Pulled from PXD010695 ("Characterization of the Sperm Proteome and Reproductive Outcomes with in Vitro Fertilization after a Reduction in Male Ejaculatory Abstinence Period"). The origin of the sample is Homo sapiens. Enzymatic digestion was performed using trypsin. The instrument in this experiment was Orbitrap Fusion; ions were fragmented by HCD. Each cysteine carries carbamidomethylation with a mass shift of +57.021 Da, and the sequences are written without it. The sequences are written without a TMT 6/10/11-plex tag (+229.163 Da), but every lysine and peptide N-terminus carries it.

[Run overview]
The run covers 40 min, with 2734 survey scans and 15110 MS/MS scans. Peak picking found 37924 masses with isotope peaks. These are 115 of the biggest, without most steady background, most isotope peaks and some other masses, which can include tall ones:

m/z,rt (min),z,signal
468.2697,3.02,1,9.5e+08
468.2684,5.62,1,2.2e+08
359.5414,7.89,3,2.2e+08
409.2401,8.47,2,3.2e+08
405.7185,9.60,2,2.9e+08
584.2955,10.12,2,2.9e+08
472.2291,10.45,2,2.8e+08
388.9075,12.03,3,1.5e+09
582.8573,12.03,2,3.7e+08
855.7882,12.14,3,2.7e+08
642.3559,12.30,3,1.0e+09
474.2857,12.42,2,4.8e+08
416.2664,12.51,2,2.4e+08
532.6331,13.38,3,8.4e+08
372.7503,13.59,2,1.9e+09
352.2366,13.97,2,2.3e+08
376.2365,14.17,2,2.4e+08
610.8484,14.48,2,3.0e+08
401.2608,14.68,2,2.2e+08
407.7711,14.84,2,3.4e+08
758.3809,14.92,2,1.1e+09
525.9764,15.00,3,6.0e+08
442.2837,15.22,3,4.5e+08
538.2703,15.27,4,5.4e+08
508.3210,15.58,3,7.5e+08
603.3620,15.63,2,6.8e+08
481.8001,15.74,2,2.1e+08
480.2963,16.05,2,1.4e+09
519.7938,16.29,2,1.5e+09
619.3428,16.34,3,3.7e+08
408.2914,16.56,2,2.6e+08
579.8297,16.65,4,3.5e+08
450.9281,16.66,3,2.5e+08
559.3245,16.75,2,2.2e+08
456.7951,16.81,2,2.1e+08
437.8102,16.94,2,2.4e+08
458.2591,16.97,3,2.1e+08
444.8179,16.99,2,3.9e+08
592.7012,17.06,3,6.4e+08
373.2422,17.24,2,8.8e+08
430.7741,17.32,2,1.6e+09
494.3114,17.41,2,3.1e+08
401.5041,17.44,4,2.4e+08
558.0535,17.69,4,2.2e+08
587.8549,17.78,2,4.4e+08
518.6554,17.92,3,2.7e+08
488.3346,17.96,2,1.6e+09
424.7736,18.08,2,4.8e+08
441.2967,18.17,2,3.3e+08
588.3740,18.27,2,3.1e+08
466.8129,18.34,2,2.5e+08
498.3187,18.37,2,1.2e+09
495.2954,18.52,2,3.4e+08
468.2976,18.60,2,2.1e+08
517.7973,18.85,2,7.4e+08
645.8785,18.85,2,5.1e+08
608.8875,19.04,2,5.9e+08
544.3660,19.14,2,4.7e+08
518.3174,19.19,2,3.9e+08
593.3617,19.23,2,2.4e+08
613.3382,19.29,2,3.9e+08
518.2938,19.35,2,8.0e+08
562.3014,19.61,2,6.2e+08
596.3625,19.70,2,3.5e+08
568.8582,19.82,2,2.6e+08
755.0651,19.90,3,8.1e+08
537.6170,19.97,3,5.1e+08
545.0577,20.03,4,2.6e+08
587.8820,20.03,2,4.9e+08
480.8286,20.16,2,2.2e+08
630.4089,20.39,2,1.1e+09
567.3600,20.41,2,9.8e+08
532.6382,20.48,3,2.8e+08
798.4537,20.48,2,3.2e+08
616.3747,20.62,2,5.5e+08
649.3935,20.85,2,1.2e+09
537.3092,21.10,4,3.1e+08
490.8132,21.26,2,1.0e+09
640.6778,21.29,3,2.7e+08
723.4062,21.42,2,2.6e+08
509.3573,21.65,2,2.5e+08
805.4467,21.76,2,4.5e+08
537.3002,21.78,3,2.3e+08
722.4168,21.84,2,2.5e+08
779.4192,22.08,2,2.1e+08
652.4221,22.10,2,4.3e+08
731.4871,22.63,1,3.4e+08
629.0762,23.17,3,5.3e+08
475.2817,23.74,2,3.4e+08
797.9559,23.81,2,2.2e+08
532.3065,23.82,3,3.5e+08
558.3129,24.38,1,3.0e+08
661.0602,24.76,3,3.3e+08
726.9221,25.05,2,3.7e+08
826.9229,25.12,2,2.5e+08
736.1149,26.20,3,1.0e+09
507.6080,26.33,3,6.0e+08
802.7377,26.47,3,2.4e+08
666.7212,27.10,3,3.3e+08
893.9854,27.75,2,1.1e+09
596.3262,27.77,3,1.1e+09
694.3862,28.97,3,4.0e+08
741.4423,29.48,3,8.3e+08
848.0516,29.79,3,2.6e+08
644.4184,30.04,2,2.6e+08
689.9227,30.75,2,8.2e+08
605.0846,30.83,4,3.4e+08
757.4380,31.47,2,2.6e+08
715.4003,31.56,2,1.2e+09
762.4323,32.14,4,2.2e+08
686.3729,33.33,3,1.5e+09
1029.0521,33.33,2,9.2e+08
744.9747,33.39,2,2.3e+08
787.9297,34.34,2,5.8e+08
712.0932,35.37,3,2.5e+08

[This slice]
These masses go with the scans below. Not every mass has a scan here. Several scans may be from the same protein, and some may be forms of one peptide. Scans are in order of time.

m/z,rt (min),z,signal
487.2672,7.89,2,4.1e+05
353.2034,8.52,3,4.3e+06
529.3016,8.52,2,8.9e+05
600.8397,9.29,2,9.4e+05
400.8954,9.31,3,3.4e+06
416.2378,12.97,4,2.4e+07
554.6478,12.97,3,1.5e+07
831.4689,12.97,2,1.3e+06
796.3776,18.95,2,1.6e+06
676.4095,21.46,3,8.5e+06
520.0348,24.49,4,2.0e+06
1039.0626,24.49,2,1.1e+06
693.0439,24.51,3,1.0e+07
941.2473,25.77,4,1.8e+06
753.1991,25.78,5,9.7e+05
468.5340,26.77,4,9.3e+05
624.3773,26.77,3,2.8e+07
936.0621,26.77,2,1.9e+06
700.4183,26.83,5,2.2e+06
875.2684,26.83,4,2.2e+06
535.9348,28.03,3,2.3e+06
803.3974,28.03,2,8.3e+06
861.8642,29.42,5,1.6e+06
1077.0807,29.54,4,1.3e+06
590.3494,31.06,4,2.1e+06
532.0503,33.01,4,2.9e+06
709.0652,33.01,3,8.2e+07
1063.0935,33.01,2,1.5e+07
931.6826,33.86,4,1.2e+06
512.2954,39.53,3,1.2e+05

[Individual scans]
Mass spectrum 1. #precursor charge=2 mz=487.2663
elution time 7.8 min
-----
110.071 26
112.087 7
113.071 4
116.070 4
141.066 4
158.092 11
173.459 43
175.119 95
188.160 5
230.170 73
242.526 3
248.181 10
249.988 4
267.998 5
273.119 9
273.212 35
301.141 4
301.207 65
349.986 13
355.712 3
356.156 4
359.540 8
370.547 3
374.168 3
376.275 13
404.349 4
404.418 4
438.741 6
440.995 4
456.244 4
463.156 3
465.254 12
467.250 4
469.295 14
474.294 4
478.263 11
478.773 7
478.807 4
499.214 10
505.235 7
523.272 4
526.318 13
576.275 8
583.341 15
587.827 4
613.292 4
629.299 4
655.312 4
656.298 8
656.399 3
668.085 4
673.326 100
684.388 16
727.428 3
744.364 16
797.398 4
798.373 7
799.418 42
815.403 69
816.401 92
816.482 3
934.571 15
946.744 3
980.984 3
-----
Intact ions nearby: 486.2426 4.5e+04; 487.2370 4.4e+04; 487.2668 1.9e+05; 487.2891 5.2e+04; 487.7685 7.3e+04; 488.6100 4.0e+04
Likeliest peptide: APAGGTDR
Match confidence: 99%
Ion assignments: y7 = 673.326; y1 = 175.119; whole tag = 230.170; b1 = 301.207; b7 = 799.418; a1 = 273.212; b6 = 684.388; b5 = 583.341; b3 = 469.295; b4 = 526.318; parent-18(2+) = 478.263; y1-17 = 158.092; internal PAGGTD = 499.214; y2-17 = 273.119; y7-17 = 656.298; y6 = 576.275; y5 = 505.235; immonium R-17 = 112.087; y7-18 = 655.312; y3-17 = 374.168

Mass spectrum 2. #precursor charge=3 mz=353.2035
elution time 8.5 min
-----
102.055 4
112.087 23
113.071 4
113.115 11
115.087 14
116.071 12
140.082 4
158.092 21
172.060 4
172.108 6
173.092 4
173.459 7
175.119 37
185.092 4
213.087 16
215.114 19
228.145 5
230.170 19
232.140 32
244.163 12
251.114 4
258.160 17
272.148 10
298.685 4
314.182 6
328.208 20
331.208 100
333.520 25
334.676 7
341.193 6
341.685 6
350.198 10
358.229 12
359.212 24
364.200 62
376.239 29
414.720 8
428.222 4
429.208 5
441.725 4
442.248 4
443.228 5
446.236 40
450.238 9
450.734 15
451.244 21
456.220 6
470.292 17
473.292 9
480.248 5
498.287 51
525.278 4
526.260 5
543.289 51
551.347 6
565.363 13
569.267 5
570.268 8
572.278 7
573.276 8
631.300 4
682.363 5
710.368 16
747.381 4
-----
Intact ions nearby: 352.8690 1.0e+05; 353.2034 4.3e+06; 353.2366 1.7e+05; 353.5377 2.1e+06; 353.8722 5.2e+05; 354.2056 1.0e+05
Likeliest peptide: ERPDVGR
Match confidence: 99%
Ion assignments: y3 = 331.208; b4(2+) = 364.200; y5 = 543.289; b2-17 = 498.287; y4 = 446.236; y1 = 175.119; y2 = 232.140; b1 = 359.212; immonium R-17 = 112.087; y1-17 = 158.092; y2-17 = 215.114; whole tag = 230.170; b2(2+) = 258.160; b4-17 = 710.368; internal PD = 213.087; y6(2+) = 350.198; y5(2+) = 272.148; y3-17 = 314.182; y6-18(2+) = 341.193; y6-17(2+) = 341.685; y5-17 = 526.260; y4-17 = 429.208; y6-17 = 682.363; y4-18 = 428.222; b6(2+) = 442.248; internal PD-28 = 185.092; y5-18 = 525.278; immonium E = 102.055

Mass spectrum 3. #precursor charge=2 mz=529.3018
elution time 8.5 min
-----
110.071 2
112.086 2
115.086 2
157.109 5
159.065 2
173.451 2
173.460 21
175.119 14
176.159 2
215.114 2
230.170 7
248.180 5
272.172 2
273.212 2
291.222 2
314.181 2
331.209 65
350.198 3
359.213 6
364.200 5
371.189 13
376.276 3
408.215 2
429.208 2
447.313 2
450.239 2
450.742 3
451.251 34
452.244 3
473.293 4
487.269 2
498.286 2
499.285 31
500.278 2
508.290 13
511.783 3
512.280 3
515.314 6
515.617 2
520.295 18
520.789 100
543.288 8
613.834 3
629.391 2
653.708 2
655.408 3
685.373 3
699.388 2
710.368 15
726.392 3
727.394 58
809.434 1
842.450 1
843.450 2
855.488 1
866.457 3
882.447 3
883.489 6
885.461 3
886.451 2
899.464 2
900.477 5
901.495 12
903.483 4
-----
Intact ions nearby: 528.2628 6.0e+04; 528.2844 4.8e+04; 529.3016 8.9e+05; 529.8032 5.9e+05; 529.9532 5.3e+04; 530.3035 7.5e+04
Same neutral mass as scan 2, in a different charge state and at about the same time. Recurring here: that scan's b1, b4(2+), y1, y3, y5 and y6(2+).
Likeliest peptide: ERPDVGR
Match confidence: 85%
Ion assignments: parent-17(2+) = 520.789; y3 = 331.209; b4 = 727.394; parent-18(2+) = 520.295; b4-17 = 710.368; y1 = 175.119; y5 = 543.288; whole tag = 230.170; b2 = 515.314; b6 = 883.489; b1 = 359.213; b4(2+) = 364.200; y1-18 = 157.109; y6(2+) = 350.198; b6-17 = 866.457; immonium R-17 = 112.086; b2-17 = 498.286; y6 = 699.388; y2-17 = 215.114; y4-17 = 429.208; y3-17 = 314.181; a6 = 855.488; b5-17 = 809.434

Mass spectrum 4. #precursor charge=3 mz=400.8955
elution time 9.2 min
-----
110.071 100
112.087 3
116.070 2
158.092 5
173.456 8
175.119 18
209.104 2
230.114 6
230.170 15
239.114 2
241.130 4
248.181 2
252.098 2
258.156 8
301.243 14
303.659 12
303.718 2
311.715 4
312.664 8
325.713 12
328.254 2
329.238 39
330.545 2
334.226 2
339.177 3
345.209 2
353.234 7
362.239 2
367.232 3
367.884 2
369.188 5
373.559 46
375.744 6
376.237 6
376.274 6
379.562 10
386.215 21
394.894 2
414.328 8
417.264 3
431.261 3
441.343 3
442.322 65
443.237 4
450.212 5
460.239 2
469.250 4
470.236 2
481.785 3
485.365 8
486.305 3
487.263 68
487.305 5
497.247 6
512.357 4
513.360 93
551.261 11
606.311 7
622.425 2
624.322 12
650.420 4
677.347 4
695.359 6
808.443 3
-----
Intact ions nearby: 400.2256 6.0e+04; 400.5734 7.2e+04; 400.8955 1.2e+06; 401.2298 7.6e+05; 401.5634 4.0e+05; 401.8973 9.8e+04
Likeliest peptide: VIAHTQM(+15.99)R
Match confidence: 99%
Ion assignments: immonium H = 110.071; b3 = 513.360; y4-64 = 487.263; b2 = 442.322; b1 = 329.238; y3-64 = 386.215; y1 = 175.119; whole tag = 230.170; a1 = 301.243; b4(2+) = 325.713; y5-64 = 624.322; y4 = 551.261; parent-64(3+) = 379.562; a2 = 414.328; a3 = 485.365; y2-64 = 258.156; y5(3+) = 230.114; b5(2+) = 376.237; y6-64 = 695.359; y3 = 450.212; y1-17 = 158.092; b4 = 650.420; b5-18(2+) = 367.232; immonium R-17 = 112.087; y7-64 = 808.443; b6-18(2+) = 431.261; a4 = 622.425; parent-18(3+) = 394.894; internal AH = 209.104; internal HT = 239.114

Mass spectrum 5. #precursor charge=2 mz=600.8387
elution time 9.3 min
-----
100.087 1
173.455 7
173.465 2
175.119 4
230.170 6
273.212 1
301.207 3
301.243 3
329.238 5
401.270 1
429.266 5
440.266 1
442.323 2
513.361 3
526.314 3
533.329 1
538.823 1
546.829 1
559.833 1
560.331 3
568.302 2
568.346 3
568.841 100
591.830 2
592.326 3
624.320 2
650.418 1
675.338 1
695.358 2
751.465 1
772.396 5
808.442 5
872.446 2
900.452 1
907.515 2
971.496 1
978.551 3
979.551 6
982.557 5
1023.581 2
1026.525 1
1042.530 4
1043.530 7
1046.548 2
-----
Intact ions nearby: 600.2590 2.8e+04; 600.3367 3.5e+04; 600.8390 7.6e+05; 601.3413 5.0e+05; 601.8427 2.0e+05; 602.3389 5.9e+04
The same neutral mass as scan 4, at another charge and at about the same time. Recurring here: scan 4's b1, b2, b3, b4 and y1.
Likeliest peptide: VIAHTQM(+15.99)R
Match confidence: 90%
Ion assignments: parent-64(2+) = 568.841; whole tag = 230.170; y7-64 = 808.442; b1 = 329.238; y1 = 175.119; parent-17(2+) = 592.326; a1 = 301.243; b3 = 513.361; b2 = 442.323; y6-64 = 695.358; parent-18(2+) = 591.830; y5-64 = 624.320; y7 = 872.446; b4 = 650.418; b6(2+) = 440.266; b5 = 751.465

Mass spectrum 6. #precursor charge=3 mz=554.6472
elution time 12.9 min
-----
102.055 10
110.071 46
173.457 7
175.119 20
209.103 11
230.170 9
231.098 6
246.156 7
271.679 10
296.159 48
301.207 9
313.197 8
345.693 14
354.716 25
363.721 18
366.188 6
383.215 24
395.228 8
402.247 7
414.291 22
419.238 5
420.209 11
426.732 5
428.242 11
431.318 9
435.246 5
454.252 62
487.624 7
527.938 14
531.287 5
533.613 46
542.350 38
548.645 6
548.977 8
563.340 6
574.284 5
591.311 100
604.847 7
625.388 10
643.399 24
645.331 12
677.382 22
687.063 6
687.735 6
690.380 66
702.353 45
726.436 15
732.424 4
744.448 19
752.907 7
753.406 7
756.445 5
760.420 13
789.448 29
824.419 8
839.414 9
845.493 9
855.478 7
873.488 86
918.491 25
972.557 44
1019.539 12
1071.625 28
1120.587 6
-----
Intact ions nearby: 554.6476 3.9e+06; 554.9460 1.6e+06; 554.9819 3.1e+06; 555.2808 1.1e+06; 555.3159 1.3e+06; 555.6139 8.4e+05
Likeliest peptide: ALQTTEVVHAHAR
Match confidence: 99%
Ion assignments: y5 = 591.311; b6 = 873.488; y6 = 690.380; y4 = 454.252; y5(2+) = 296.159; immonium H = 110.071; b7 = 972.557; b3 = 542.350; y7 = 789.448; b8 = 1071.625; y8 = 918.491; b4 = 643.399; y3 = 383.215; b2 = 414.291; y1 = 175.119; b5 = 744.448; b5-18 = 726.436; y6(2+) = 345.693; y9 = 1019.539; internal HA = 209.103; immonium E = 102.055; b4-18 = 625.388; whole tag = 230.170; a6 = 845.493; b1 = 301.207; y7(2+) = 395.228; parent-17(3+) = 548.977; b9(2+) = 604.847; y2 = 246.156; b6-18 = 855.478; parent-18(3+) = 548.645; y3-17 = 366.188; y10 = 1120.587; internal TE = 231.098; y5-17 = 574.284

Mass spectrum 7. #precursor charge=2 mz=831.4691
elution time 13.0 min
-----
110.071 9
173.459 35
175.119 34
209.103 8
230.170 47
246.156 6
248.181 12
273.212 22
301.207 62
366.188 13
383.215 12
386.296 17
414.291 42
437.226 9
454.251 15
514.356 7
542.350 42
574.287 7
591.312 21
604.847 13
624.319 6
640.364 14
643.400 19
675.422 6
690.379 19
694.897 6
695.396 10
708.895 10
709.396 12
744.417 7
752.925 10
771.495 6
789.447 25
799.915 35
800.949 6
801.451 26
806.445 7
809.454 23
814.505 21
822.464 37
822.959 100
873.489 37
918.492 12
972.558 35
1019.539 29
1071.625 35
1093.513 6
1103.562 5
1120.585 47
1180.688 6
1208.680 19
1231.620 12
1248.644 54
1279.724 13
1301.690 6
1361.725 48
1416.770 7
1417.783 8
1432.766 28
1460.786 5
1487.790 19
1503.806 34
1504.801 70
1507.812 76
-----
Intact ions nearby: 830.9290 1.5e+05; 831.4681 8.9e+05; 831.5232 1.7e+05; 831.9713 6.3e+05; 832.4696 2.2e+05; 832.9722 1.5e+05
The same neutral mass as scan 6, at another charge and at about the same time. Recurring here: scan 6's y3, y4, y5, y6, y7, y8, y9 and y10.
Likeliest peptide: ALQTTEVVHAHAR
Match confidence: 99%
Ion assignments: parent-17(2+) = 822.959; b1 = 301.207; y11 = 1248.644; y12 = 1361.725; y10 = 1120.585; whole tag = 230.170; b2 = 414.291; b3 = 542.350; b6 = 873.489; parent-18(2+) = 822.464; b7 = 972.558; b8 = 1071.625; y1 = 175.119; y9 = 1019.539; y7 = 789.447; a1 = 273.212; y5 = 591.312; b4 = 643.400; y6 = 690.379; b9 = 1208.680; a2 = 386.296; y4 = 454.251; b10(2+) = 640.364; b10 = 1279.724; b9(2+) = 604.847; y3-17 = 366.188; b11(2+) M+1 = 709.396; y8 = 918.492; y11-17 = 1231.620; y3 = 383.215; b11(2+) = 708.895; y4-17 = 437.226; immonium H = 110.071; internal HA = 209.103; b11 M+1 = 1417.783; y5-17 = 574.287; a3 = 514.356; b11 = 1416.770; b12(2+) = 744.417; y2 = 246.156; a9 = 1180.688; y10-17 = 1103.562

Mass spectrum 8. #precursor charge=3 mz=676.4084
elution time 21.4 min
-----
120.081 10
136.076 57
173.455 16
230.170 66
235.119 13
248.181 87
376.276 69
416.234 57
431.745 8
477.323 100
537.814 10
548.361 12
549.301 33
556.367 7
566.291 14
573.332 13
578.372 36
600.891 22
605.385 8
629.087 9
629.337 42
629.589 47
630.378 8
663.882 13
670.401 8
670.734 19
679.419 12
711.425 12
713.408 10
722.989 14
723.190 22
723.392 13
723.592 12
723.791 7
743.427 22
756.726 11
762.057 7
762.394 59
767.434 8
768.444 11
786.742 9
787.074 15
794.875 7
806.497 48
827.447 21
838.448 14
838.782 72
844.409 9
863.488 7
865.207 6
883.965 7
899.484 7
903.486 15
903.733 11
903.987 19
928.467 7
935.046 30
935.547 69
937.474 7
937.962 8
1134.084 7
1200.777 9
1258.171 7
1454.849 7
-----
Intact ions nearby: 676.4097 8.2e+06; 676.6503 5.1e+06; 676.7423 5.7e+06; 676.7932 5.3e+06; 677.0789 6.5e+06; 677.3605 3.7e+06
Likeliest peptide: ADPSLNPEQLKK
Match confidence: 90%
Ion assignments: y1 = 376.276; whole tag = 230.170; b2 = 416.234; y10(2+) = 806.497; y6(2+) = 600.891; b6 = 827.447; parent-17(3+) = 670.734; b5 = 713.408; y6 = 1200.777; parent-18(3+) = 670.401

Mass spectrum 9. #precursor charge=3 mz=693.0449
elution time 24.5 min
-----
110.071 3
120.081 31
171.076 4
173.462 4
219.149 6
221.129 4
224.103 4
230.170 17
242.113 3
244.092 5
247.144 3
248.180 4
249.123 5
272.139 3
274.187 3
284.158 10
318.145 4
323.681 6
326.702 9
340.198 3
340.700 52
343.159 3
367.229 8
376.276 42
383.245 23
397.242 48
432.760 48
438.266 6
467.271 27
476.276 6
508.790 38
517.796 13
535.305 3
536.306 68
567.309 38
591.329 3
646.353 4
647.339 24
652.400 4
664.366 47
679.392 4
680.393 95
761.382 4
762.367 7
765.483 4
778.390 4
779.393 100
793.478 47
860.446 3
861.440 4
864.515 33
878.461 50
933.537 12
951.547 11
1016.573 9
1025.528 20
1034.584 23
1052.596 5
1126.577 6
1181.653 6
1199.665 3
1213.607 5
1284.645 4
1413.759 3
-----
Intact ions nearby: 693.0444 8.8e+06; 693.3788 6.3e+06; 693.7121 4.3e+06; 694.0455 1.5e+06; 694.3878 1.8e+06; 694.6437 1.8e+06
Likeliest peptide: HAELIASTFVDQCK
Match confidence: 99%
Ion assignments: y4 = 779.393; b4 = 680.393; y2 = 536.306; b4(2+) = 340.700; y5 = 878.461; b6(2+) = 432.760; b5(2+) = 397.242; y3 = 664.366; b5 = 793.478; y1 = 376.276; b3 = 567.309; b6 = 864.515; immonium F = 120.081; b7-18(2+) = 467.271; y3-17 = 647.339; b8-18 = 1034.584; y6 = 1025.528; whole tag = 230.170; b8-18(2+) = 517.796; b7-18 = 933.537; b7 = 951.547; b3(2+) = 284.158; b1 = 367.229; y4-17 = 762.367; b2 = 438.266; internal FV-28 = 219.149; y7 = 1126.577; b7(2+) = 476.276; b9-18 = 1181.653; y8 = 1213.607; b8 = 1052.596; internal DQ = 244.092; internal TF = 249.123; internal TF-28 = 221.129; a4 = 652.400; a5 = 765.483; y5-17 = 861.440; y4-18 = 761.382; y9 = 1284.645; y3-18 = 646.353; b9-18(2+) = 591.329; y5-18 = 860.446; internal FV = 247.144; b9 = 1199.665; internal VDQ = 343.159; immonium H = 110.071; b11 = 1413.759

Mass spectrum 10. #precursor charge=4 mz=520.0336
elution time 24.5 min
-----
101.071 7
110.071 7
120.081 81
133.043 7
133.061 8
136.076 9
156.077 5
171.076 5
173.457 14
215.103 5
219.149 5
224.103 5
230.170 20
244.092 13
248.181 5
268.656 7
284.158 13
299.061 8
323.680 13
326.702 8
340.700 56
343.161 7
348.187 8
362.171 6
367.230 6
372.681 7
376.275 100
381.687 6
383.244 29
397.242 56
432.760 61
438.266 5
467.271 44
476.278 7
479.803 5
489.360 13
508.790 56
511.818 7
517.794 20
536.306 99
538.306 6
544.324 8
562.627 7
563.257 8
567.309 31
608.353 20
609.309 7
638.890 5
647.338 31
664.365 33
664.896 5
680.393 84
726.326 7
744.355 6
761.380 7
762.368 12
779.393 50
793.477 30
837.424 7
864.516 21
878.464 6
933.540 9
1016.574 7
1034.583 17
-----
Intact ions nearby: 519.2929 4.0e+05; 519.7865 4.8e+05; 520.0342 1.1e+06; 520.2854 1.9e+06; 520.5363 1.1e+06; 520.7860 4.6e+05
The same neutral mass as scan 9, in a different charge state and at about the same time. The peaks in common include scan 9's b6, b6(2+), b7(2+), y1, y2, y3, y4 and y5.
Likeliest peptide: HAELIASTFVDQCK
Match confidence: 99%
Ion assignments: y1 = 376.275; y2 = 536.306; b4 = 680.393; immonium F = 120.081; b6(2+) = 432.760; b4(2+) = 340.700; b5(2+) = 397.242; y4 = 779.393; b7-18(2+) = 467.271; y3 = 664.365; y3-17 = 647.338; b3 = 567.309; b5 = 793.477; b6 = 864.516; whole tag = 230.170; b8-18(2+) = 517.794; b8-18 = 1034.583; b3(2+) = 284.158; internal DQ = 244.092; y4-17 = 762.368; b7-18 = 933.540; y4-18 = 761.380; y2(2+) = 268.656; b7(2+) = 476.278; immonium H = 110.071; immonium C(cam) = 133.043; immonium Q = 101.071; internal VDQ = 343.161; y4-17(2+) = 381.687; b1 = 367.230; internal FVD = 362.171; y5 = 878.464; internal VD = 215.103; b2 = 438.266

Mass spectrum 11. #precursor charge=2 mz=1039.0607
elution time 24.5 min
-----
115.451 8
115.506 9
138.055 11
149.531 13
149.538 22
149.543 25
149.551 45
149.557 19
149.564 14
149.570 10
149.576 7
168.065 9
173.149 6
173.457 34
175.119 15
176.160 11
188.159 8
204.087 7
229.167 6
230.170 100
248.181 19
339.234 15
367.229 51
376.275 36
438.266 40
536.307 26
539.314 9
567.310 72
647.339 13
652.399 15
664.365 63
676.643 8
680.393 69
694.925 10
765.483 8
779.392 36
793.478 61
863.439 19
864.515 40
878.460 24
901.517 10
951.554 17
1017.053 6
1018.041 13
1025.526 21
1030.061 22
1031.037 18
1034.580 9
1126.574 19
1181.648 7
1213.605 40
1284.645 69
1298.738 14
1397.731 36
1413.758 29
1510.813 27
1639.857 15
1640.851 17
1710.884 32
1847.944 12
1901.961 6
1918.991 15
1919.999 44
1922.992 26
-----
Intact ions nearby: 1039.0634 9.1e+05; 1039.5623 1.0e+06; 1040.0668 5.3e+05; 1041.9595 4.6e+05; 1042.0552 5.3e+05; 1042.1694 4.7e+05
Same neutral mass as scan 10, in a different charge state and at about the same time. Shared peaks include that scan's b4, b5, b6, y1, y2, y3, y4 and y5.
Likeliest peptide: HAELIASTFVDQCK
Match confidence: 99%
Ion assignments: whole tag = 230.170; b3 = 567.310; b4 = 680.393; y9 = 1284.645; y3 = 664.365; b5 = 793.478; b1 = 367.229; y8 = 1213.605; b6 = 864.515; b2 = 438.266; y10 = 1397.731; y1 = 376.275; y4 = 779.392; y13 = 1710.884; b11 = 1413.758; y11 = 1510.813; y2 = 536.307; y5 = 878.460; parent-18(2+) = 1030.061; y6 = 1025.526; y7 = 1126.574; y12 M+1 = 1640.851; b7 = 951.554; a1 = 339.234; y12 = 1639.857; a4 = 652.399; b10 = 1298.738; y3-17 = 647.339; a3 = 539.314; b8-18 = 1034.580; a5 = 765.483; b9-18 = 1181.648

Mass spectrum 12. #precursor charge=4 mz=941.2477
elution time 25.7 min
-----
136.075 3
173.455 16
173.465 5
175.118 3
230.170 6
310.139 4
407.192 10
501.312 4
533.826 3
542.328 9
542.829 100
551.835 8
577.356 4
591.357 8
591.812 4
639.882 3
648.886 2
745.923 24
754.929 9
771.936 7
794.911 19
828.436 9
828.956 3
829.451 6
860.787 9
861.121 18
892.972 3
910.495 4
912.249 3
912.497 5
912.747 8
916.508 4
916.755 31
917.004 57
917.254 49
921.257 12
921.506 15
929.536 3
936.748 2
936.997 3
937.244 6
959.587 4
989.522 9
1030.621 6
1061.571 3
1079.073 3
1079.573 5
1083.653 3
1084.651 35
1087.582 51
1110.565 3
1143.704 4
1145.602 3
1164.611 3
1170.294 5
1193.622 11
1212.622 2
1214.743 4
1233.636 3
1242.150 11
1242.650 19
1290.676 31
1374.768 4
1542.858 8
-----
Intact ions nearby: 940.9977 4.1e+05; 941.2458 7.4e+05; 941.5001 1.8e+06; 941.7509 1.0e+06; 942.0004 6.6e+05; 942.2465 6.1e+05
Likeliest peptide: TQGQKT(+79.97)PPPDPVGTYNPACALALNEAKR
Match confidence: 95%
Ion assignments: b6-98(2+) = 542.829; parent-98(4+) M+1 = 917.004; y18(2+) = 1087.582; parent-98(4+) M+2 = 917.254; b6-98 = 1084.651; y22(2+) = 1290.676; parent-98(4+) = 916.755; b10-98(2+) = 745.923; y21(2+) M+1 = 1242.650; b10(2+) = 794.911; y22(3+) M+1 = 861.121; y21(2+) = 1242.150; y20(2+) = 1193.622; internal PPPD = 407.192; y21(3+) = 828.436; y16(2+) = 989.522; y22(3+) = 860.787; b7-98(2+) = 591.357; y12 = 1542.858; y12(2+) = 771.936; whole tag = 230.170; y7 = 1030.621; parent-17(4+) M+1 = 937.244; y13(2+) M+1 = 829.451; y18-17(2+) M+1 = 1079.573; y9 = 1214.743; y14(2+) = 910.495; b6(2+) = 591.812; b5(2+) = 501.312; y6 = 959.587; y10 = 1374.768; y8 = 1143.704; internal PPD = 310.139; parent-17(4+) = 936.997; y13(2+) = 828.956; y18-17(2+) = 1079.073; b8-98(2+) = 639.882; y1 = 175.118; b16-98(2+) = 1061.571; b6-18 = 1164.611; b12(2+) = 892.972; y21-17(2+) = 1233.636; immonium Y = 136.075; b16(2+) = 1110.565; parent-18(4+) = 936.748

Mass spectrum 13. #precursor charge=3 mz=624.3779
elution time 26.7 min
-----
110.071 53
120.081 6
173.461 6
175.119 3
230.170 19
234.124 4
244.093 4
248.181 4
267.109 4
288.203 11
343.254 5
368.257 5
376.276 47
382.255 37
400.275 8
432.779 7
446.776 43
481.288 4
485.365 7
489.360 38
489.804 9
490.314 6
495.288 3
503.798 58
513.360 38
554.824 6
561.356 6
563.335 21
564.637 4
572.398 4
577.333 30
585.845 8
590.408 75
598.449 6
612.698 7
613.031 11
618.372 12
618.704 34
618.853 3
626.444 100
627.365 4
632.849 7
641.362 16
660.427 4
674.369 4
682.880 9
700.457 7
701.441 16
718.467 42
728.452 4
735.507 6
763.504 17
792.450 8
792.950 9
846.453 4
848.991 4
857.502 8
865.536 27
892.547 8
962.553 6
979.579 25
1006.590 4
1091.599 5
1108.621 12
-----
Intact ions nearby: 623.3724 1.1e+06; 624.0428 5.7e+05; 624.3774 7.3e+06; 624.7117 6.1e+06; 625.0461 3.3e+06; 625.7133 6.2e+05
Likeliest peptide: IGILHENFQTLK
Match confidence: 99%
Ion assignments: b4 = 626.444; y3 = 590.408; b7(2+) = 503.798; immonium H = 110.071; y1 = 376.276; b6(2+) = 446.776; y4 = 718.467; b3 = 513.360; y2 = 489.360; b5(2+) = 382.255; parent-17(3+) = 618.704; b8(2+) = 577.333; y5 = 865.536; y6 = 979.579; whole tag = 230.170; b5 = 763.504; y4-17 = 701.441; b9(2+) = 641.362; y7 = 1108.621; parent-18(3+) = 618.372; b10-18(2+) = 682.880; b2 = 400.275; b6 = 892.547; y4-18 = 700.457; a3 = 485.365; b9-17(2+) = 632.849; y6-17 = 962.553; a4 = 598.449; a5 = 735.507; immonium F = 120.081; b1 = 343.254; y7-17 = 1091.599; b7 = 1006.590; internal EN = 244.093; internal HE = 267.109; y6-18(2+) = 481.288; y3-18 = 572.398; b7-17(2+) = 495.288

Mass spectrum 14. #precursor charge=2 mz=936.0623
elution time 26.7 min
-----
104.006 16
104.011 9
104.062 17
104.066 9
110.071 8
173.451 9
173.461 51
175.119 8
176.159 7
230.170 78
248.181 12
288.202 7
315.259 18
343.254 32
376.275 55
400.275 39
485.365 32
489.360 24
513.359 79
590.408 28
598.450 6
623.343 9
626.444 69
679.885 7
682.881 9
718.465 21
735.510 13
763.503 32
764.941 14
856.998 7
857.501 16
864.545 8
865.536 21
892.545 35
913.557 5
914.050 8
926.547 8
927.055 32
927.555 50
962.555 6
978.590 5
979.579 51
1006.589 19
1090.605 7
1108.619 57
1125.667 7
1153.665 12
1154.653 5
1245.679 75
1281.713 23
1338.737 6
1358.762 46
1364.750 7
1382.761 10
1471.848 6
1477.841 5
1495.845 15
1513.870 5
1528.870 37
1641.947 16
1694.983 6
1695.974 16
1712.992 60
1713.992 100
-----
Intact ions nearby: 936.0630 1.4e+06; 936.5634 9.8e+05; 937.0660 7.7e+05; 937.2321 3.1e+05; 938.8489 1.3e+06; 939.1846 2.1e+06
The same neutral mass as scan 13, in a different charge state and at about the same time. Shared peaks include that scan's b7, y1, y2, y3, y4, y5, y6 and y7.
Likeliest peptide: IGILHENFQTLK
Match confidence: 99%
Ion assignments: b3 = 513.359; whole tag = 230.170; y8 = 1245.679; b4 = 626.444; y7 = 1108.619; y1 = 376.275; y6 = 979.579; parent-17(2+) = 927.555; y9 = 1358.762; b2 = 400.275; y11 = 1528.870; b6 = 892.545; b1 = 343.254; b5 = 763.503; parent-18(2+) = 927.055; a3 = 485.365; y3 = 590.408; y2 = 489.360; b9 = 1281.713; y4 = 718.465; y5 = 865.536; b7 = 1006.589; a1 = 315.259; b11 = 1495.845; y11(2+) = 764.941; a5 = 735.510; b8 = 1153.665; b10 = 1382.761; b10-18(2+) = 682.881; y8(2+) = 623.343; immonium H = 110.071; a6 = 864.545; b10-18 = 1364.750; y9(2+) = 679.885; y7-18 = 1090.605; a8 = 1125.667; y6-17 = 962.555; y10 = 1471.848; a4 = 598.450; b11-18 = 1477.841; a7 = 978.590

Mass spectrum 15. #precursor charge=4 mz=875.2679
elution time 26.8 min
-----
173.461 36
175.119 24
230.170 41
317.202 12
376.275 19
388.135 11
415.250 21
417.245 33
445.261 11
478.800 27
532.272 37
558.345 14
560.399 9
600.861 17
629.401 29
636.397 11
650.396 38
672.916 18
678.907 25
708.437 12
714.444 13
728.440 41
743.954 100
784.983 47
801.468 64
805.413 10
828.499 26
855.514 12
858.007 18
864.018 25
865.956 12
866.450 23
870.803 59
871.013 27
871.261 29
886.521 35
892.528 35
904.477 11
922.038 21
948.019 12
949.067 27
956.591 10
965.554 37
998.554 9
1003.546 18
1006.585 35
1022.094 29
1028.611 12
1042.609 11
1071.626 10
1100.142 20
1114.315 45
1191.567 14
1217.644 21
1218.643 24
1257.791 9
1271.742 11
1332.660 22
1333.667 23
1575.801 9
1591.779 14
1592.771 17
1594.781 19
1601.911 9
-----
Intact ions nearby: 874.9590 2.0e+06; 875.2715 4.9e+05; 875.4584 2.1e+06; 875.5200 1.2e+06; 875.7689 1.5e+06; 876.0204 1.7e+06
Likeliest peptide: GQPSKPFVGVLSAGIN(+0.98)AASPNKELAK
Match confidence: 99%
Ion assignments: y10(2+) = 743.954; y11(2+) = 801.468; b11(2+) = 784.983; whole tag = 230.170; b10(2+) = 728.440; b8(2+) = 650.396; y15(2+) = 965.554; b14(2+) = 892.528; y13(2+) = 886.521; b16(2+) = 1006.585; y16(2+) = 1022.094; y7(2+) = 629.401; parent-17(4+) M+1 = 871.261; b5(2+) = 478.800; b15(2+) = 949.067; parent-17(4+) = 871.013; b12(2+) = 828.499; b13(2+) = 864.018; b9(2+) = 678.907; b2 = 415.250; y14(2+) = 922.038; y18(2+) = 1100.142; y1 = 376.275; y12(2+) = 858.007; y8(2+) = 672.916; b7(2+) = 600.861; y9(2+) = 708.437; y24(3+) = 1028.611; y21(2+) = 1271.742; b5 = 956.591; y17(2+) = 1071.626; y7 = 1257.791; y3 = 560.399

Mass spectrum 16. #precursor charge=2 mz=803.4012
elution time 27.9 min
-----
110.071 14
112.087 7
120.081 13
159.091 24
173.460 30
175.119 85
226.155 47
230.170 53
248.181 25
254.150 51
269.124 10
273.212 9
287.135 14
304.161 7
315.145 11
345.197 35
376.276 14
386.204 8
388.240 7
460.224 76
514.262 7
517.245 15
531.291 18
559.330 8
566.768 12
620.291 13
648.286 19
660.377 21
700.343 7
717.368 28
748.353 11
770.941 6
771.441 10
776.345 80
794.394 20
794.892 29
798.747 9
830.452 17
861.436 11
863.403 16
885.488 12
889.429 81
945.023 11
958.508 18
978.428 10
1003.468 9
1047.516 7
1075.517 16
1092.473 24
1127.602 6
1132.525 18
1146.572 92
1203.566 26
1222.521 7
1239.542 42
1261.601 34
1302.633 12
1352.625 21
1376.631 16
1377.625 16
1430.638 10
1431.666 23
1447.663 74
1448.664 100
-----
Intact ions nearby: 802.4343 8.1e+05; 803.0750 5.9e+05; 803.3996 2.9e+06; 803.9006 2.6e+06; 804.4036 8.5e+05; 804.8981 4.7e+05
Likeliest peptide: DDGMQIWGAVER
Match confidence: 99%
Ion assignments: y10 = 1146.572; y1 = 175.119; b6 = 889.429; b5 = 776.345; b2 = 460.224; whole tag = 230.170; b1 = 345.197; y11 = 1261.601; parent-17(2+) = 794.892; y6 = 717.368; b9 = 1203.566; immonium W = 159.091; b11 = 1431.666; parent-18(2+) = 794.394; b4 = 648.286; b8 = 1132.525; y8 = 958.508; y5 = 531.291; y7 = 830.452; b7 = 1075.517; b3 = 517.245; y2-17 = 287.135; a4 = 620.291; b10 = 1302.633; a5 = 748.353; a6 = 861.436; internal WGA = 315.145; y3-17 = 386.204; a7 = 1047.516; y2 = 304.161; y6-17 = 700.343; immonium R-17 = 112.087; y5-17 = 514.262

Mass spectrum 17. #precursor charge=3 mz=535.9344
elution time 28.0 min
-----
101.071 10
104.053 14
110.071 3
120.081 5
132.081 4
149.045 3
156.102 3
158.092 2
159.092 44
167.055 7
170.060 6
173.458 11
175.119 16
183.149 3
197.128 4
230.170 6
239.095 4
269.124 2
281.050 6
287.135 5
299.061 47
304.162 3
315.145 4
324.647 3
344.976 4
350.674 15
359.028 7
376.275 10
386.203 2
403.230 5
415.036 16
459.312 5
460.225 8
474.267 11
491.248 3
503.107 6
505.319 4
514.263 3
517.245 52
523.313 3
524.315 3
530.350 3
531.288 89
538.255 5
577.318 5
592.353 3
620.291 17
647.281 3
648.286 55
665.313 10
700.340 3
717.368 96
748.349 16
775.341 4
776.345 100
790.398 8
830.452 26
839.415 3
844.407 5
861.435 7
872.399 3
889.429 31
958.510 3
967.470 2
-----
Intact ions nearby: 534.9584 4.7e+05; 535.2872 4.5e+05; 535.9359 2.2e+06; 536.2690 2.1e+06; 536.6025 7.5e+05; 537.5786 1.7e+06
The same neutral mass as scan 16, at another charge and at about the same time. Recurring here: that scan's b5, b6, y1, y2, y5, y6, y7 and y8.
Likeliest peptide: DDGMQIWGAVER
Match confidence: 99%
Ion assignments: b5 = 776.345; y6 = 717.368; y5 = 531.288; b4 = 648.286; b3 = 517.245; immonium W = 159.092; b6 = 889.429; y7 = 830.452; a4 = 620.291; y1 = 175.119; a5 = 748.349; y6-17(2+) = 350.674; immonium M = 104.053; y4 = 474.267; immonium Q = 101.071; b2 = 460.225; a6 = 861.435; whole tag = 230.170; y3 = 403.230; y2-17 = 287.135; internal WGA = 315.145; b6-17 = 872.399; y6-17 = 700.340; y2 = 304.162; y8 = 958.510; y5-17 = 514.263; y1-17 = 158.092; y3-17 = 386.203

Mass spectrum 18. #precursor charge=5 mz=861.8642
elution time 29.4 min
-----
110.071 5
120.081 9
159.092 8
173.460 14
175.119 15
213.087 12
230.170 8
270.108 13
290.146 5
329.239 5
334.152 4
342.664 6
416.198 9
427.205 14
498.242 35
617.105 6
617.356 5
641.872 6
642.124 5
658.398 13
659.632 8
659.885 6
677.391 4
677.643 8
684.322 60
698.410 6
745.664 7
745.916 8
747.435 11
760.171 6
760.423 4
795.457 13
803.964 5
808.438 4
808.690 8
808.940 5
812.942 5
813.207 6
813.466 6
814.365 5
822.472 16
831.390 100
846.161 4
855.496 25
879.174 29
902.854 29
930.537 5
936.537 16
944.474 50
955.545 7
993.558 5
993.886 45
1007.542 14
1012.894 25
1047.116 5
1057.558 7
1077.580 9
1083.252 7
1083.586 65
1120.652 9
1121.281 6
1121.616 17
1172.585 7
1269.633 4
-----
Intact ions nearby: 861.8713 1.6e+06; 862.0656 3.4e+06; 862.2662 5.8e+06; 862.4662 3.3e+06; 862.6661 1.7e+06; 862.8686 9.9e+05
Likeliest peptide: VTVEHPDKLEEKFPQVAATGDGPDIIFWAHDR
Match confidence: 99%
Ion assignments: y6 = 831.390; b24(3+) = 1083.586; y5 = 684.322; y7 = 944.474; b21(3+) = 993.886; y4 = 498.242; b18(3+) = 902.854; b17(3+) = 879.174; b16(3+) = 855.496; b22(3+) = 1012.894; b25(3+) M+1 = 1121.616; b15(3+) = 822.472; b19(3+) = 936.537; y1 = 175.119; y3 = 427.205; b7 = 1007.542; b5 = 795.457; b4 = 658.398; internal DGP = 270.108; internal PD = 213.087; b13(3+) = 747.435; y6(2+) = 416.198; immonium F = 120.081; b13(2+) = 1120.652; whole tag = 230.170; immonium W = 159.092; y8 = 1057.558; b20(3+) = 955.545; y9 = 1172.585; b12(3+) = 698.410; b25(3+) = 1121.281; y5(2+) = 342.664; y2 = 290.146; y6-17 = 814.365; b1 = 329.239; immonium H = 110.071; b12(2+) = 1047.116; b10(2+) = 803.964; y5-17(2+) = 334.152; y10 = 1269.633

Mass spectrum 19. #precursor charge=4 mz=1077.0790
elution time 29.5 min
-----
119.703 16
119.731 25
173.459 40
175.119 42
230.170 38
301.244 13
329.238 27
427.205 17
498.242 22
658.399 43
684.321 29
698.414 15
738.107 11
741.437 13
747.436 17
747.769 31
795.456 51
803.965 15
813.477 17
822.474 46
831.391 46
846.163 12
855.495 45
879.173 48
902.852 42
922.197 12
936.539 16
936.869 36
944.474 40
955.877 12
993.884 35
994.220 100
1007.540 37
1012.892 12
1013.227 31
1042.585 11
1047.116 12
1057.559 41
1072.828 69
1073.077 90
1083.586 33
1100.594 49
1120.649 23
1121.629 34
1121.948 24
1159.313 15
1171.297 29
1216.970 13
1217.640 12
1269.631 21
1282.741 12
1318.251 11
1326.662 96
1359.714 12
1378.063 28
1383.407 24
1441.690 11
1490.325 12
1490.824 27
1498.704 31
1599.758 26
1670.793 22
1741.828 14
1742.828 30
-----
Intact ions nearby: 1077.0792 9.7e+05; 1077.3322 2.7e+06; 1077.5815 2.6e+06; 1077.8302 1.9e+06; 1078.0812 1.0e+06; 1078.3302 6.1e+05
The same neutral mass as scan 18, in a different charge state and at about the same time. Recurring here: scan 18's y1, y3, y4, y5, y6, y7, y8 and y10.
Likeliest peptide: VTVEHPDKLEEKFPQVAATGDGPDIIFWAHDR
Match confidence: 99%
Ion assignments: b21(3+) M+1 = 994.220; y11 = 1326.662; parent-17(4+) M+1 = 1073.077; parent-17(4+) = 1072.828; b5 = 795.456; b17(3+) = 879.173; y6 = 831.391; b15(3+) = 822.474; b16(3+) = 855.495; b4 = 658.399; y1 = 175.119; b18(3+) = 902.852; y8 = 1057.559; y7 = 944.474; whole tag = 230.170; b7 = 1007.540; b19(3+) M+1 = 936.869; b21(3+) = 993.884; b24(3+) = 1083.586; b22(3+) M+1 = 1013.227; y13 = 1498.704; b13(3+) M+1 = 747.769; y16 M+1 = 1742.828; y5 = 684.321; b21(2+) M+1 = 1490.824; b1 = 329.238; y14 = 1599.758; b13(2+) = 1120.649; y15 = 1670.793; y4 = 498.242; y10 = 1269.631; y3 = 427.205; b13(3+) = 747.436; b19(3+) = 936.539; b12(3+) = 698.414; b10(2+) = 803.965; y16 = 1741.828; a1 = 301.244; b21(2+) = 1490.325; b16(2+) = 1282.741; b22(3+) = 1012.892; b12(2+) = 1047.116; y12 = 1441.690; b17(2+) = 1318.251

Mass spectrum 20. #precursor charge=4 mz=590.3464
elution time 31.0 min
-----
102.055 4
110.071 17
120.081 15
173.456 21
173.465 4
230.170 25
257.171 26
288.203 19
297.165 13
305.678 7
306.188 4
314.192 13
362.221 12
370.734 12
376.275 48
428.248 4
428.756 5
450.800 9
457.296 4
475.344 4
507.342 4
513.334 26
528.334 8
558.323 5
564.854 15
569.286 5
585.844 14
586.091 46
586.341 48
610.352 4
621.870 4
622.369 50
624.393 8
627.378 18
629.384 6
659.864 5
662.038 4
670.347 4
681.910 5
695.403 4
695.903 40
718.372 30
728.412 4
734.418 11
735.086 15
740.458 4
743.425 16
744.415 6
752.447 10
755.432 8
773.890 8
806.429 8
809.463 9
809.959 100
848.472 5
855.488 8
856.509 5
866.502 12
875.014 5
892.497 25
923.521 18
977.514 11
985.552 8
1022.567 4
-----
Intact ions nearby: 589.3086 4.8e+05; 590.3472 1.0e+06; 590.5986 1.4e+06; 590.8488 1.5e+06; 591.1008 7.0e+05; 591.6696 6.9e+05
Likeliest peptide: EIAKLDDFLDLNHK
Match confidence: 99%
Ion assignments: b10(2+) = 809.959; b7(2+) = 622.369; y1 = 376.275; parent-17(4+) M+1 = 586.341; parent-17(4+) = 586.091; b8(2+) = 695.903; y2 = 513.334; y2(2+) = 257.171; whole tag = 230.170; b12(2+) = 923.521; y3 = 627.378; immonium H = 110.071; immonium F = 120.081; b6(2+) = 564.854; parent-18(4+) = 585.844; y3(2+) = 314.192; y4-17(2+) = 362.221; b11(2+) = 866.502; y4(2+) = 370.734; b9(2+) = 752.447; b4(2+) = 450.800; y5 = 855.488; y3-17(2+) = 305.678; y7(2+) = 558.323; b5(2+) = 507.342; y3-17 = 610.352; y4 = 740.458; y5(2+) = 428.248; immonium E = 102.055

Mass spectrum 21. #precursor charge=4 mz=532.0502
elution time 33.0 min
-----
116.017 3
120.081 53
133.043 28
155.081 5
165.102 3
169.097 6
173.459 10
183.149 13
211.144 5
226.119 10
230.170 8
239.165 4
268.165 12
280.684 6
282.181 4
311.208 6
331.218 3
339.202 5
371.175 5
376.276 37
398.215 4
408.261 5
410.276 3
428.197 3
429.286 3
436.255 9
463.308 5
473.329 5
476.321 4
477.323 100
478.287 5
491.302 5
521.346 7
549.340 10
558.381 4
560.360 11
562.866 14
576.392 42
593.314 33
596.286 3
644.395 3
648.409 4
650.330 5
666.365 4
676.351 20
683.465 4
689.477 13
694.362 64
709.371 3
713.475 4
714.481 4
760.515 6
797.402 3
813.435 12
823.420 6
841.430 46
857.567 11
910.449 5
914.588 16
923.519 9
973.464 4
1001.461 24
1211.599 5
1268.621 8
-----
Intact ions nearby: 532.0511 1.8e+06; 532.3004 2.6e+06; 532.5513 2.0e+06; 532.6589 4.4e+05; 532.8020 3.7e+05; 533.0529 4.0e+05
Likeliest peptide: TFDTFCPLGPALVTK
Match confidence: 99%
Ion assignments: y2 = 477.323; b4 = 694.362; immonium F = 120.081; b5 = 841.430; y3 = 576.392; y1 = 376.276; b3 = 593.314; immonium C(cam) = 133.043; b6 = 1001.461; b4-18 = 676.351; y7 = 914.588; y9(2+) = 562.866; y4 = 689.477; internal PL-28 = 183.149; a5 = 813.435; internal PLG = 268.165; y6 = 857.567; internal GPA = 226.119; internal PLGPAL = 549.340; internal PLGPA = 436.255; whole tag = 230.170; b9 = 1268.621; y5 = 760.515; internal PA = 169.097; b5-18 = 823.420; b8 = 1211.599; internal CPL = 371.175; internal GP = 155.081; internal PL = 211.144; b2 = 478.287; internal LGPA = 339.202; internal PAL = 282.181; a6 = 973.464; a4 = 666.365; y2(2+) = 239.165; y3-18 = 558.381; internal CPLG = 428.197; b1 = 331.218; y6(2+) = 429.286

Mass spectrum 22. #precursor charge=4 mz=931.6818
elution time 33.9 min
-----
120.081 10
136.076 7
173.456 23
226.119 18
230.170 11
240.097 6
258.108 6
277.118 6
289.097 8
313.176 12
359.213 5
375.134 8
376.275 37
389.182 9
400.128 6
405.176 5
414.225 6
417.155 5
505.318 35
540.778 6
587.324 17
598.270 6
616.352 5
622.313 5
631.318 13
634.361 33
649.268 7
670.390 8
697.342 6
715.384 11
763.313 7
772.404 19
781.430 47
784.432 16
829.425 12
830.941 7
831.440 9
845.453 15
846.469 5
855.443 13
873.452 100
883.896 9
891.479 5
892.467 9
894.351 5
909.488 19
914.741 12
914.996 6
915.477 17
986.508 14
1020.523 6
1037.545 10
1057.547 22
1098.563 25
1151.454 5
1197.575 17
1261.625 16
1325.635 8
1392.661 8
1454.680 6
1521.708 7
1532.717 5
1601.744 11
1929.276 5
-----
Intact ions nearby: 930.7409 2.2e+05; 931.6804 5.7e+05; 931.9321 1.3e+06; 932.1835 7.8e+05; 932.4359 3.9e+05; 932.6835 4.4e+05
Likeliest peptide: ELDQGTPQYMENMEQVFEQCQQFEEK
Match confidence: 99%
Ion assignments: b6 = 873.452; y4 = 781.430; y1 = 376.275; y2 = 505.318; y3 = 634.361; b8 = 1098.563; b5 = 772.404; y5 = 909.488; internal PQ = 226.119; y7 = 1197.575; b3 = 587.324; b9 = 1261.625; a6 = 845.453; b6-18 = 855.443; y10 = 1601.744; whole tag = 230.170; b4 = 715.384; immonium F = 120.081; y6 = 1037.545; y5-17 = 892.467; internal PQY = 389.182; internal QC = 289.097; b10 = 1392.661; internal MEN = 375.134; y8 = 1325.635; b11 = 1521.708; internal PQYME = 649.268; internal PQYMEN = 763.313; immonium Y = 136.076; y6-17 = 1020.523; internal FE = 277.118; internal EQ = 258.108; internal EQ-18 = 240.097; y9 = 1454.680; internal QCQ = 417.155; y3-18 = 616.352; internal FEQ = 405.176; y5-18 = 891.479; b1 = 359.213

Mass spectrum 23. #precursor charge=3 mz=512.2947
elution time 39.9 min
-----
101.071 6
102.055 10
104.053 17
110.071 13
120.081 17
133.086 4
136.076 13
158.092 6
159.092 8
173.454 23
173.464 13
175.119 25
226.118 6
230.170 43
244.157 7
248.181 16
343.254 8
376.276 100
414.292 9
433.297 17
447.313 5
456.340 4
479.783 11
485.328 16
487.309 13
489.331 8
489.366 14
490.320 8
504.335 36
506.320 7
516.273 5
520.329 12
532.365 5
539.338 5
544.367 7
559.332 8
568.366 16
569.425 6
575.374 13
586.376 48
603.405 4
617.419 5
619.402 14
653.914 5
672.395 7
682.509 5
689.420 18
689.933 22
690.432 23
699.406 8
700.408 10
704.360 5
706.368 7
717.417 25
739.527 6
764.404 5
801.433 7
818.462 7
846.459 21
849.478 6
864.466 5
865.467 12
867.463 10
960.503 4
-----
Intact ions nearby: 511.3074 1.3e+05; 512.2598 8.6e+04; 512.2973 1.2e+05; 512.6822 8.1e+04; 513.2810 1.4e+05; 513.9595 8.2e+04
Likeliest peptide: IAATMENAQK
Match confidence: 99%
Ion assignments: y1 = 376.276; b4 = 586.376; whole tag = 230.170; y2 = 504.335; b5 = 717.417; b6 = 846.459; y4 = 689.420; immonium M = 104.053; b4-18 = 568.366; b3 = 485.328; y2-17 = 487.309; y3 = 575.374; immonium E = 102.055; b2 = 414.292; b1 = 343.254; b5-18 = 699.406; y2-17(2+) = 244.157; y5 = 818.462; y5-17 = 801.433; immonium Q = 101.071; b7 = 960.503

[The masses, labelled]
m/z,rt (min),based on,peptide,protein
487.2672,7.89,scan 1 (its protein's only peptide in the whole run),APAGGTDR,RUFY3 (rests on one peptide)
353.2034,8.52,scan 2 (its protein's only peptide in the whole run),ERPDVGR,COG8 (rests on one peptide)
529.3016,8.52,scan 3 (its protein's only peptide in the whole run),ERPDVGR,COG8 (rests on one peptide)
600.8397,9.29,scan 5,VIAHTQM(+15.99)R,RPL3
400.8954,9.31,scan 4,VIAHTQM(+15.99)R,RPL3
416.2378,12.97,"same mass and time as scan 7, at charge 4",ALQTTEVVHAHAR,TEKTL1
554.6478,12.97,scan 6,ALQTTEVVHAHAR,TEKTL1
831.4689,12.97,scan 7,ALQTTEVVHAHAR,TEKTL1
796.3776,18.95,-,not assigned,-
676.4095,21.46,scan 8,ADPSLNPEQLKK,PACSIN2
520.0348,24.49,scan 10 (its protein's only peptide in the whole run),HAELIASTFVDQCK,ATXN10 (rests on one peptide)
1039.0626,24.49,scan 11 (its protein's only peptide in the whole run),HAELIASTFVDQCK,ATXN10 (rests on one peptide)
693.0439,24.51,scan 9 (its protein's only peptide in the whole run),HAELIASTFVDQCK,ATXN10 (rests on one peptide)
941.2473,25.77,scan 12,TQGQKT(+79.97)PPPDPVGTYNPACALALNEAKR,TEKTL1
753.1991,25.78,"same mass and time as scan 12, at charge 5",TQGQKT(+79.97)PPPDPVGTYNPACALALNEAKR,TEKTL1
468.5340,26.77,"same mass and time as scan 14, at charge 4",IGILHENFQTLK,DYNC1LI1
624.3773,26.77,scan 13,IGILHENFQTLK,DYNC1LI1
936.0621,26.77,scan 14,IGILHENFQTLK,DYNC1LI1
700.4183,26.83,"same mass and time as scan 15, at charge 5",GQPSKPFVGVLSAGIN(+0.98)AASPNKELAK,malE
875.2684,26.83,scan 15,GQPSKPFVGVLSAGIN(+0.98)AASPNKELAK,malE
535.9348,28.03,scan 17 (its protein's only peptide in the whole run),DDGMQIWGAVER,ALOX15B (rests on one peptide)
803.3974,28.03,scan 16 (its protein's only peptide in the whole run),DDGMQIWGAVER,ALOX15B (rests on one peptide)
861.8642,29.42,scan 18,VTVEHPDKLEEKFPQVAATGDGPDIIFWAHDR,malE
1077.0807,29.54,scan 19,VTVEHPDKLEEKFPQVAATGDGPDIIFWAHDR,malE
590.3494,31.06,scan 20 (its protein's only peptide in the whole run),EIAKLDDFLDLNHK,UBLCP1 (rests on one peptide)
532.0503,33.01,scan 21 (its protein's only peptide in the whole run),TFDTFCPLGPALVTK,FAHD2B (or a close relative) (rests on one peptide)
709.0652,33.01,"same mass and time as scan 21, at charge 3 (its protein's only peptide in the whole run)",TFDTFCPLGPALVTK,FAHD2B (or a close relative) (rests on one peptide)
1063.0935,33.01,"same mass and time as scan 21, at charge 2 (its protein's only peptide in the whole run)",TFDTFCPLGPALVTK,FAHD2B (or a close relative) (rests on one peptide)
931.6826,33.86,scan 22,ELDQGTPQYMENMEQVFEQCQQFEEK,PACSIN2
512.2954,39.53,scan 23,IAATMENAQK,malE

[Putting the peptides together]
- Scans 6, 7 and 12: 2 peptides of Tektin-like protein 1 (TEKTL1, Q8IYK2). These scans cover residues 119-131 and 275-302 of its 499 residues.
- Scans 8 and 22: 2 peptides of Protein kinase C and casein kinase substrate in neurons protein 2 (PACSIN2, Q9UNF0). These scans cover residues 178-189 and 214-239 of its 486 residues.
- Scans 15, 18, 19 and 23: 3 peptides of Maltose/maltodextrin-binding periplasmic protein (malE, P0AEX9, Escherichia coli). These scans cover residues 61-92, 278-303 and 343-352 of its 396 residues.